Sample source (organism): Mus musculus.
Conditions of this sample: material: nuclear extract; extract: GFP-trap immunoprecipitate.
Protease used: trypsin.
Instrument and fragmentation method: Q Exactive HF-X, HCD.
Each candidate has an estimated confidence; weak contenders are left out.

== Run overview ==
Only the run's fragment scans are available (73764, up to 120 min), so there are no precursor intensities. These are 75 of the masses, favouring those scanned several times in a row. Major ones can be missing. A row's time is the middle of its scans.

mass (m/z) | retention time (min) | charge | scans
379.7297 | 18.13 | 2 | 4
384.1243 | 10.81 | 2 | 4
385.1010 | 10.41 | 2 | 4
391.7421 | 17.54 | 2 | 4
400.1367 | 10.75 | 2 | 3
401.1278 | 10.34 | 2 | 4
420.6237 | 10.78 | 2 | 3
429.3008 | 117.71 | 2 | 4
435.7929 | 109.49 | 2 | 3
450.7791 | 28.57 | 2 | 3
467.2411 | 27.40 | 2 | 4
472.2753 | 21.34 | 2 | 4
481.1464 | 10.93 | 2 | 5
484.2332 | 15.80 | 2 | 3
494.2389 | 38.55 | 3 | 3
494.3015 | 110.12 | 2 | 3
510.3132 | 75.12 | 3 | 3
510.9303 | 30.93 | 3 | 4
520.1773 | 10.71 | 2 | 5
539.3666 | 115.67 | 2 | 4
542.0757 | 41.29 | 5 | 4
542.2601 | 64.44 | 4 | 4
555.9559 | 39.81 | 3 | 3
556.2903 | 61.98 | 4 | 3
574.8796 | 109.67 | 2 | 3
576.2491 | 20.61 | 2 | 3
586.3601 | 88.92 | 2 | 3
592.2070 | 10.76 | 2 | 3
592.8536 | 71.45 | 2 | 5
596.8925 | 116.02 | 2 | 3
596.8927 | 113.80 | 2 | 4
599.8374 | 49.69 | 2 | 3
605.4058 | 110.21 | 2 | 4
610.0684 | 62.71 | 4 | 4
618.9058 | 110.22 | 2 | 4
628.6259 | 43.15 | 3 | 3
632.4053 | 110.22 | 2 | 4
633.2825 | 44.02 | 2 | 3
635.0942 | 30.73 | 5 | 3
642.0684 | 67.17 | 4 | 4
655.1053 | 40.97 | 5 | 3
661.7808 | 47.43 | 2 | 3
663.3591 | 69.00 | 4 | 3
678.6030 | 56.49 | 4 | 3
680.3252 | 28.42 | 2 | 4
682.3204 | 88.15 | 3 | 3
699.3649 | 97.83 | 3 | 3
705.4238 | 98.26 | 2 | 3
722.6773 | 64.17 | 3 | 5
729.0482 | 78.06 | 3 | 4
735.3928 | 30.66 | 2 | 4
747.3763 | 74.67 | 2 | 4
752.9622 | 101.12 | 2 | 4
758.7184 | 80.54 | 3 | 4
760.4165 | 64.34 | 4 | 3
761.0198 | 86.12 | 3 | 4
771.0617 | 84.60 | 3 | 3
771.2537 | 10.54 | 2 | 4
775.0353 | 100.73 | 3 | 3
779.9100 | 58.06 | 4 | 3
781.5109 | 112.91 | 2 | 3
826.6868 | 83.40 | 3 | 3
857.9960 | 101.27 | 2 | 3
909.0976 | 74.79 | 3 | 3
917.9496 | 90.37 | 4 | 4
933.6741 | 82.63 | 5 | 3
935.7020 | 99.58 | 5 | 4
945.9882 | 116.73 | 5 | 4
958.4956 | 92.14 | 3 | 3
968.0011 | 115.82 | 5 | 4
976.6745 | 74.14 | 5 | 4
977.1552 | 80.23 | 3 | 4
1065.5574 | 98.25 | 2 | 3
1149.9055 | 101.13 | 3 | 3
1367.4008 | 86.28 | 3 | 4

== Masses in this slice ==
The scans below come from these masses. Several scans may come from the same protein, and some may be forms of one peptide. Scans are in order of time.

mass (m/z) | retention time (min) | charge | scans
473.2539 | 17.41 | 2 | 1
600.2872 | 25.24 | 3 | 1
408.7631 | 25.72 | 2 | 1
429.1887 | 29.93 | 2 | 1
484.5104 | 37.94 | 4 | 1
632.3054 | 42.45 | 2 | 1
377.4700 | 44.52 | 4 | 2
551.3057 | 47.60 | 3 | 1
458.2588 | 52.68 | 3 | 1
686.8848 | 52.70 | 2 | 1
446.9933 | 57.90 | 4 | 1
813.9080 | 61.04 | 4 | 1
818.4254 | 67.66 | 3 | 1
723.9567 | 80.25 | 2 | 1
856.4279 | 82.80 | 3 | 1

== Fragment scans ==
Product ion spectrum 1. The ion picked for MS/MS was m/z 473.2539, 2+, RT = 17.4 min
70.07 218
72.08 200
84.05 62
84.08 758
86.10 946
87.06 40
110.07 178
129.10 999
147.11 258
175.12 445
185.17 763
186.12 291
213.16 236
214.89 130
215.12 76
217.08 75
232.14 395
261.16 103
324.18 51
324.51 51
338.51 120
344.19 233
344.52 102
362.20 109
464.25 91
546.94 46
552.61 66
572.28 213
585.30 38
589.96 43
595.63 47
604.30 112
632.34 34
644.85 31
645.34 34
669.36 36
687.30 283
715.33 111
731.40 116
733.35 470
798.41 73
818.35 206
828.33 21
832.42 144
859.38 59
Annotation: 147.11 -> y(1), 261.16 -> y(3), 362.20 -> y(4), 604.30 -> y(6), 733.35 -> y(7), 832.42 -> y(8), 213.16 -> b(2), 129.10 -> y(1)-H2O, 186.12 -> y(2)-H2O, 185.17 -> a(2), 464.25 -> prec-H2O++, 72.08 -> V immonium, 84.05 -> E-H2O immonium, 84.08 -> K-NH3 immonium, 86.10 -> L/I immonium, 87.06 -> N immonium
Matches:
#1 IVENQTGGK [99%]

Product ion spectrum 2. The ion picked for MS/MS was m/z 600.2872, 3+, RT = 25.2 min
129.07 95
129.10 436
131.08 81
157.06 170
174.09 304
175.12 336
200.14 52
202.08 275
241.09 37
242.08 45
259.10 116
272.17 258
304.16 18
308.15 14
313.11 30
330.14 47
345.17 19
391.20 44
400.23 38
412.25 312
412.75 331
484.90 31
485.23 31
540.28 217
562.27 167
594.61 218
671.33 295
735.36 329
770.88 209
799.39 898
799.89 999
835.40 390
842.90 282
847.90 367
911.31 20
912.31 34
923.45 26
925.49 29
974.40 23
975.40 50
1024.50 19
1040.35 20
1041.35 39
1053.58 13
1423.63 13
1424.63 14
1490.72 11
Annotation: 175.12 -> y(1), 304.16 -> y(2), 391.20 -> y(3), 923.45 -> y(7), 540.28 -> y(8)++, 671.33 -> y(10)++, 735.36 -> y(11)++, 770.88 -> y(12)++, 799.39 -> y(13)++, 842.90 -> y(14)++, 562.27 -> y(14)+++, 202.08 -> b(2), 259.10 -> b(3), 330.14 -> b(4), 241.09 -> b(3)-H2O, 242.08 -> b(3)-NH3, 313.11 -> b(4)-NH3, 174.09 -> a(2), 594.61 -> prec-NH3+++, 129.07 -> int GA, 400.23 -> int DRK, 799.89 -> y(13)++ M+1
Matches:
#1 NSGAQFDRKEQFSER [99%]

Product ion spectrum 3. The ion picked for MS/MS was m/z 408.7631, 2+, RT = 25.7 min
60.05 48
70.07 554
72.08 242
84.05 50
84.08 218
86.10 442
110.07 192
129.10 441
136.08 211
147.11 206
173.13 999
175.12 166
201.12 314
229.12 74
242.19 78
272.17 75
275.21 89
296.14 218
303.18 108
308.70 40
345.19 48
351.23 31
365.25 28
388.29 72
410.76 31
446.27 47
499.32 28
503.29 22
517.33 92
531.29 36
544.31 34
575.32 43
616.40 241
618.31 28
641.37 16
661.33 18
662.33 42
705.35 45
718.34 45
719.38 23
Annotation: 147.11 -> y(1), 275.21 -> y(2), 388.29 -> y(3), 517.33 -> y(4), 616.40 -> y(5), 308.70 -> y(5)++, 365.25 -> y(6)++, 201.12 -> b(2), 129.10 -> y(1)-H2O, 499.32 -> y(4)-H2O, 60.05 -> a(1), 173.13 -> a(2), 229.12 -> int VE, 242.19 -> int IK, 72.08 -> V immonium, 84.05 -> E-H2O immonium, 84.08 -> K-NH3 immonium, 86.10 -> L/I immonium
Matches:
#1 SLVEIKK [99%]

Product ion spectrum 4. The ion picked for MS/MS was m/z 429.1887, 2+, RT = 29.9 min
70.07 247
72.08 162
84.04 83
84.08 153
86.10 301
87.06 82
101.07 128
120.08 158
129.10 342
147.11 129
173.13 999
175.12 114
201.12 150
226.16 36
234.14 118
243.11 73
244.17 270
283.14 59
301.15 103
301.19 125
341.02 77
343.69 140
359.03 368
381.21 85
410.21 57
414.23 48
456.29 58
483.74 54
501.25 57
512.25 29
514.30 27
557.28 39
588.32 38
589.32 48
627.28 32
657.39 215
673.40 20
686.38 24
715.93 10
Annotation: 147.11 -> y(1), 234.14 -> y(2), 381.21 -> y(3), 512.25 -> y(4), 627.28 -> y(5), 129.10 -> y(1)-H2O, 84.04 -> E-H2O immonium, 84.08 -> K-NH3 immonium, 120.08 -> F immonium
Matches:
#1 ETDMFSK [90%]

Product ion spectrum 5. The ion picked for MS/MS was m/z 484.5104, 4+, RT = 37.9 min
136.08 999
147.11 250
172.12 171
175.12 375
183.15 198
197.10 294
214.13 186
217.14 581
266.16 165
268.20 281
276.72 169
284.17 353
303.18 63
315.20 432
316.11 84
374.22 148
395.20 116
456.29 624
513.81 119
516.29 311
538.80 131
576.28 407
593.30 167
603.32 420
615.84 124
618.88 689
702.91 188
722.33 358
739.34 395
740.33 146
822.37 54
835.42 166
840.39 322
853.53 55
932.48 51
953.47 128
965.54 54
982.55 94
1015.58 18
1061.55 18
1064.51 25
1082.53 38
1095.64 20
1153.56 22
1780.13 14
Annotation: 147.11 -> y(1), 284.17 -> y(2), 576.28 -> y(4), 739.34 -> y(5), 840.39 -> y(6), 953.47 -> y(7), 1153.56 -> y(9), 982.55 -> b(9), 1095.64 -> b(10), 266.16 -> y(2)-H2O, 395.20 -> y(3)-H2O, 822.37 -> y(6)-H2O, 1064.51 -> y(8)-H2O, 965.54 -> b(9)-NH3, 316.11 -> int DAE, 136.08 -> Y immonium
Matches:
#1 KKPLLSDAELTYYEHK [99%]

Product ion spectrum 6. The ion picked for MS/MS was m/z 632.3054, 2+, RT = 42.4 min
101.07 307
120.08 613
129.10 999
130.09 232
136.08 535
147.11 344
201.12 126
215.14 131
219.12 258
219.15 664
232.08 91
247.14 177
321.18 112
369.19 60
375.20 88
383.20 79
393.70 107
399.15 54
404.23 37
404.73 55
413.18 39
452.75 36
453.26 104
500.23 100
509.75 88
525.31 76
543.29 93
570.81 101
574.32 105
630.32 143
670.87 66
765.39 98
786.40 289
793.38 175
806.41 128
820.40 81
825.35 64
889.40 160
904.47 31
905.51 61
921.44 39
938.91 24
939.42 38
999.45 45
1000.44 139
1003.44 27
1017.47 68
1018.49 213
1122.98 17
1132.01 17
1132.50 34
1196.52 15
Annotation: 147.11 -> y(1), 574.32 -> y(5), 786.40 -> y(7), 393.70 -> y(7)++, 889.40 -> y(8), 1017.47 -> y(9), 247.14 -> b(2), 375.20 -> b(3), 129.10 -> y(1)-H2O, 130.09 -> y(1)-NH3, 999.45 -> y(9)-H2O, 1000.44 -> y(9)-NH3, 500.23 -> y(9)-H2O++, 219.15 -> a(2), 232.08 -> int QC, 399.15 -> int PDGE, 101.07 -> Q immonium, 120.08 -> F immonium
Matches:
#1 FVQCPDGELQK [99%]

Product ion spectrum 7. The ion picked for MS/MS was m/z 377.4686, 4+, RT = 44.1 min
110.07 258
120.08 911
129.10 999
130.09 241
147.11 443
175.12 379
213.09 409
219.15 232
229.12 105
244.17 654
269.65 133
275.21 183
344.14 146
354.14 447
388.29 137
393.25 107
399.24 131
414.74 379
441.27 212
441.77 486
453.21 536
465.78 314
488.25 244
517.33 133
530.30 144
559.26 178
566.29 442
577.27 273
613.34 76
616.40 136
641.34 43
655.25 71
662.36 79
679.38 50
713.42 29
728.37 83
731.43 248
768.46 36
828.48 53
Annotation: 147.11 -> y(1), 275.21 -> y(2), 388.29 -> y(3), 517.33 -> y(4), 616.40 -> y(5), 731.43 -> y(6), 828.48 -> y(7), 414.74 -> y(7)++, 354.14 -> b(3), 453.21 -> b(4), 566.29 -> b(5), 679.38 -> b(6), 129.10 -> y(1)-H2O, 130.09 -> y(1)-NH3, 713.42 -> y(6)-H2O, 344.14 -> int DVE, 110.07 -> H immonium
Matches:
#1 TDHVIIPDVEIKK [99%]

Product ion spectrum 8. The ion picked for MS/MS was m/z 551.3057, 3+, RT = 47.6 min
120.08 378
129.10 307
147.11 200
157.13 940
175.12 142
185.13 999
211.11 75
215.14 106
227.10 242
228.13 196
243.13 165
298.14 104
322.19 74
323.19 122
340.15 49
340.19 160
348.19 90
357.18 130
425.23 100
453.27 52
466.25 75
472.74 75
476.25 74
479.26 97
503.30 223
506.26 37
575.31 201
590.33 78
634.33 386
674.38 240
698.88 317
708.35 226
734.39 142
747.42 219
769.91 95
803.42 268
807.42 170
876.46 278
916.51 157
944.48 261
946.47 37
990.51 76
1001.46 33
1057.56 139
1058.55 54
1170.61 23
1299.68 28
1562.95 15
Annotation: 147.11 -> y(1), 506.26 -> y(5), 708.35 -> y(7), 807.42 -> y(8), 944.48 -> y(9), 472.74 -> y(9)++, 1057.56 -> y(10), 698.88 -> y(13)++, 466.25 -> y(13)+++, 734.39 -> y(14)++, 769.91 -> y(15)++, 185.13 -> b(2), 129.10 -> y(1)-H2O, 157.13 -> a(2), 215.14 -> int EI-CO, 227.10 -> int PE, 243.13 -> int EI, 298.14 -> int APE, 340.19 -> int PEI, 453.27 -> int PEIL, 590.33 -> int PEILH
Matches:
#1 IAAPEILHVTTSNSAK [99%]
Another precursor seems to contribute: LNELMSQIR/2 at m/z 552.30, with 175.12 -> y(1), 228.13 -> b(2), 357.18 -> b(3), 503.30 -> y(4), 634.33 -> y(5), 747.42 -> y(6), 876.46 -> y(7)

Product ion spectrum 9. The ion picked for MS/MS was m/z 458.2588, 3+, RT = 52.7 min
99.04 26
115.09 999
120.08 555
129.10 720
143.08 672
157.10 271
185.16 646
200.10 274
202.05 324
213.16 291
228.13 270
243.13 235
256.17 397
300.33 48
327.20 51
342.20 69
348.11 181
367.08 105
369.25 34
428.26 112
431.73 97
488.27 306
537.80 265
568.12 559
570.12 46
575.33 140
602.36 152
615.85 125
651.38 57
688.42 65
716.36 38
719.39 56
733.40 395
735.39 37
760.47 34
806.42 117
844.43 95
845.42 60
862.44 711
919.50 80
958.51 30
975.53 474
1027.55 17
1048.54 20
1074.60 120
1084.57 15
Annotation: 602.36 -> y(5), 733.40 -> y(6), 862.44 -> y(7), 431.73 -> y(7)++, 975.53 -> y(8), 488.27 -> y(8)++, 1074.60 -> y(9), 537.80 -> y(9)++, 615.85 -> y(11)++, 143.08 -> b(2), 200.10 -> b(3), 129.10 -> y(1)-H2O, 844.43 -> y(7)-H2O, 845.42 -> y(7)-NH3, 115.09 -> a(2), 157.10 -> int GV, 185.16 -> int VL-CO, 213.16 -> int VL, 228.13 -> int AGV, 243.13 -> int LE, 256.17 -> int GVV, 327.20 -> int AGVV, 342.20 -> int VLE, 369.25 -> int GVVL
Matches:
#1 AAGVVLEMIREGK [99%]

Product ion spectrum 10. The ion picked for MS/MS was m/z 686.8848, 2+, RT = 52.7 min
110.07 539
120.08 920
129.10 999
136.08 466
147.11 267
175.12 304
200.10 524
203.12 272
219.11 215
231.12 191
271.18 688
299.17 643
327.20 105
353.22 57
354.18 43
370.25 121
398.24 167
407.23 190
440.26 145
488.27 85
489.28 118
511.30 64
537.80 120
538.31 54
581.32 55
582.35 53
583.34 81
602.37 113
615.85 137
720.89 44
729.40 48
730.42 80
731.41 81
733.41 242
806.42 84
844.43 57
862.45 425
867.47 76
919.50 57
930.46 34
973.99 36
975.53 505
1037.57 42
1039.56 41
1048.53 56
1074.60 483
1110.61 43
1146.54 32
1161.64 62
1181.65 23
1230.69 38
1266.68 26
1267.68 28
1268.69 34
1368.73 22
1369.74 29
Same neutral mass as scan 9, at another charge and at about the same time. Recurring here: scan 9's y(5), y(6), y(7), y(8), y(8)++, y(9), y(9)++ and y(11)++.
Annotation: 147.11 -> y(1), 489.28 -> y(4), 602.37 -> y(5), 733.41 -> y(6), 862.45 -> y(7), 975.53 -> y(8), 488.27 -> y(8)++, 1074.60 -> y(9), 537.80 -> y(9)++, 1230.69 -> y(11), 615.85 -> y(11)++, 200.10 -> b(3), 299.17 -> b(4), 398.24 -> b(5), 129.10 -> y(1)-H2O, 844.43 -> y(7)-H2O, 271.18 -> a(4), 370.25 -> a(5), 327.20 -> int AGVV
Matches:
#1 AAGVVLEMIREGK [99%]

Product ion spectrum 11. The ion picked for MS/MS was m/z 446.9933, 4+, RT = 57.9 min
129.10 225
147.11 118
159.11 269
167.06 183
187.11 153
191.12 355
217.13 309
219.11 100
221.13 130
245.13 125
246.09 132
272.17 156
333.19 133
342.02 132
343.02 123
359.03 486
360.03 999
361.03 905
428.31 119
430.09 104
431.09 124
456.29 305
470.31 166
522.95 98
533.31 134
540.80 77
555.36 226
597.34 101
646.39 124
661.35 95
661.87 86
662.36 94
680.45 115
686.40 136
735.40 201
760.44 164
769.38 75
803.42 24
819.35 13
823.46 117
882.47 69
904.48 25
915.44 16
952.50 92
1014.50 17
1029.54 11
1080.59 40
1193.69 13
Annotation: 272.17 -> y(2), 456.29 -> y(4), 555.36 -> y(5), 686.40 -> y(6), 823.46 -> y(7), 952.50 -> y(8), 1080.59 -> y(9), 540.80 -> y(9)++, 1193.69 -> y(10), 597.34 -> y(10)++, 661.87 -> y(11)++, 735.40 -> y(12)++, 522.95 -> y(13)+++, 219.11 -> b(2), 191.12 -> a(2), 662.36 -> y(11)++ M+1
Matches:
#1 FAPFEIKEHMVLAPR [99%]

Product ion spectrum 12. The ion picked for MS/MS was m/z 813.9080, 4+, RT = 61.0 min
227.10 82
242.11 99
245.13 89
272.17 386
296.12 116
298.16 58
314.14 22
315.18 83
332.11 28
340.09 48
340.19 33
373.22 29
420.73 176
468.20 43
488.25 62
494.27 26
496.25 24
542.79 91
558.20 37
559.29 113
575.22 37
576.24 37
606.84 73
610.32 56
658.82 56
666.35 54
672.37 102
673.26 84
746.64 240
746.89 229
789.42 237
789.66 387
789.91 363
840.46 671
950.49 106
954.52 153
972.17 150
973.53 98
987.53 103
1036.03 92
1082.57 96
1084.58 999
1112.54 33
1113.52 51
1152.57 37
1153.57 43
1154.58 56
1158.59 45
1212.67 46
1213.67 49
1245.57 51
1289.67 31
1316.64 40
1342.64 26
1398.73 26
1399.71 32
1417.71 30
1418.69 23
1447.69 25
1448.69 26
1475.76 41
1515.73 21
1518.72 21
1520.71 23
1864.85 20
Annotation: no ion series assigned
Matches: not identified

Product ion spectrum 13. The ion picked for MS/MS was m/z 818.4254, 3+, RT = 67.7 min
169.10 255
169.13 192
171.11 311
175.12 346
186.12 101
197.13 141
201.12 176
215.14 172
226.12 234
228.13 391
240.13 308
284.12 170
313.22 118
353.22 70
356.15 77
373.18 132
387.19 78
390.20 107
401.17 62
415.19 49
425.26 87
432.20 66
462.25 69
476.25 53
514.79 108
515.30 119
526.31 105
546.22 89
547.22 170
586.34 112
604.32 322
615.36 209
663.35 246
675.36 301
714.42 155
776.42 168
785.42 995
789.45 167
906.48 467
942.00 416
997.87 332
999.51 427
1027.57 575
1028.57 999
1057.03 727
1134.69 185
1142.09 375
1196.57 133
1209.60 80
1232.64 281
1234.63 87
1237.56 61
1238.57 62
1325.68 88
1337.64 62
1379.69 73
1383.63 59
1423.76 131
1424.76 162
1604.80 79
Annotation: 175.12 -> y(1), 615.36 -> y(6), 714.42 -> y(7), 785.42 -> y(15)++, 906.48 -> y(17)++, 942.00 -> y(18)++, 999.51 -> y(19)++, 1057.03 -> y(20)++, 1142.09 -> y(22)++, 171.11 -> b(2), 228.13 -> b(3), 776.42 -> y(15)-H2O++, 401.17 -> int GLDD, 415.19 -> int LDDA
Matches:
#1 GLGLDDALEPRQASQGMVGQLAAR [90%]

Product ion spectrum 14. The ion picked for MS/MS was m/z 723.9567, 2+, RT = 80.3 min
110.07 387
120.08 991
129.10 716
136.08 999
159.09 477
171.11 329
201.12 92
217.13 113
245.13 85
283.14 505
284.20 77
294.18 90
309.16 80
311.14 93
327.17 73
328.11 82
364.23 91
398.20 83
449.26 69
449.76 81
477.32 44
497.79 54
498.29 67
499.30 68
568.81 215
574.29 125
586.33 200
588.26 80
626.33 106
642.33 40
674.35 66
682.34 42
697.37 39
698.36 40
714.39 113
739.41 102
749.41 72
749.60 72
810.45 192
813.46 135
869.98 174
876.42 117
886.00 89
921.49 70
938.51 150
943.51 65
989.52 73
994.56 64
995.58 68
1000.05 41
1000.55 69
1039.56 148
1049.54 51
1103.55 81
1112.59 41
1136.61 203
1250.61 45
Annotation: no ion series assigned
Matches: no confident match

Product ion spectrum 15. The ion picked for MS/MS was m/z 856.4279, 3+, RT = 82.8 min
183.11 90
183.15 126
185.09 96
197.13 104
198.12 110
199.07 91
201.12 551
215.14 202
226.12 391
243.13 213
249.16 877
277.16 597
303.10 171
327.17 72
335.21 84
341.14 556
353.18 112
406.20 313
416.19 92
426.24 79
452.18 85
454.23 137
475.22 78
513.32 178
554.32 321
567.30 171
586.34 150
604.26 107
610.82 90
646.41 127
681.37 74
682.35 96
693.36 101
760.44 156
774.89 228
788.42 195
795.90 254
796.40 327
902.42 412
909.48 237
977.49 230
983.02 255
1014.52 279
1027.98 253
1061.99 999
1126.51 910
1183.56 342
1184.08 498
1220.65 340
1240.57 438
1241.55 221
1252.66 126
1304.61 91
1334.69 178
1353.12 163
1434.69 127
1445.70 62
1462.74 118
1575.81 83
Annotation: 1220.65 -> y(10), 610.82 -> y(10)++, 1334.69 -> y(11), 1462.74 -> y(12), 1575.81 -> y(13), 788.42 -> y(13)++, 909.48 -> y(15)++, 983.02 -> y(16)++, 1184.08 -> y(20)++, 201.12 -> b(2), 1445.70 -> y(12)-NH3, 183.11 -> b(2)-H2O
Matches:
#1 SLSADEFEILQNPVKESNIMFR [90%]

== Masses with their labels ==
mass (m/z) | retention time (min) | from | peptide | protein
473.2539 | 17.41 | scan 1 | IVENQTGGK | Resf1
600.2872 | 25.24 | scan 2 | NSGAQFDRKEQFSER | Pcf11
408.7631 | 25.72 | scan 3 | SLVEIKK | Resf1
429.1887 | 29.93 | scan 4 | ETDMFSK | Resf1
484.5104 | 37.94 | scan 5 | KKPLLSDAELTYYEHK | Pcf11
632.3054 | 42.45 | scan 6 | FVQCPDGELQK | Ruvbl2
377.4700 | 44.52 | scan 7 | TDHVIIPDVEIKK | Resf1
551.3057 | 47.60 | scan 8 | IAAPEILHVTTSNSAK | Resf1
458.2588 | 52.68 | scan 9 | AAGVVLEMIREGK | Ruvbl2
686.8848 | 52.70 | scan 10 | AAGVVLEMIREGK | Ruvbl2
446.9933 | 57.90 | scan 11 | FAPFEIKEHMVLAPR | Chaf1a
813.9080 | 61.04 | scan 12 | unknown | -
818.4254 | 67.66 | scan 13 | GLGLDDALEPRQASQGMVGQLAAR | Ruvbl2
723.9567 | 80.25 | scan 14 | unknown | -
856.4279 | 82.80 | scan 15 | SLSADEFEILQNPVKESNIMFR | Resf1

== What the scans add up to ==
- Scans 1, 3, 4, 7, 8 and 15: 6 peptides of Retroelement silencing factor 1 (Resf1, Q5DTW7). These scans cover residues 393-399, 792-798, 852-860, 1078-1093, 1165-1177 and 1480-1501 of its 1521 residues.
- Scans 2 and 5: 2 peptides of PCF11 cleavage and polyadenylation factor subunit (Pcf11, A0A9S4HM55). These scans cover residues 510-525 and 573-587 of its 1476 residues.
- Scans 6, 9, 10 and 13: 3 peptides of RuvB-like 2 (Ruvbl2, Q9WTM5). These scans cover residues 30-53, 55-67 and 224-234 of its 463 residues.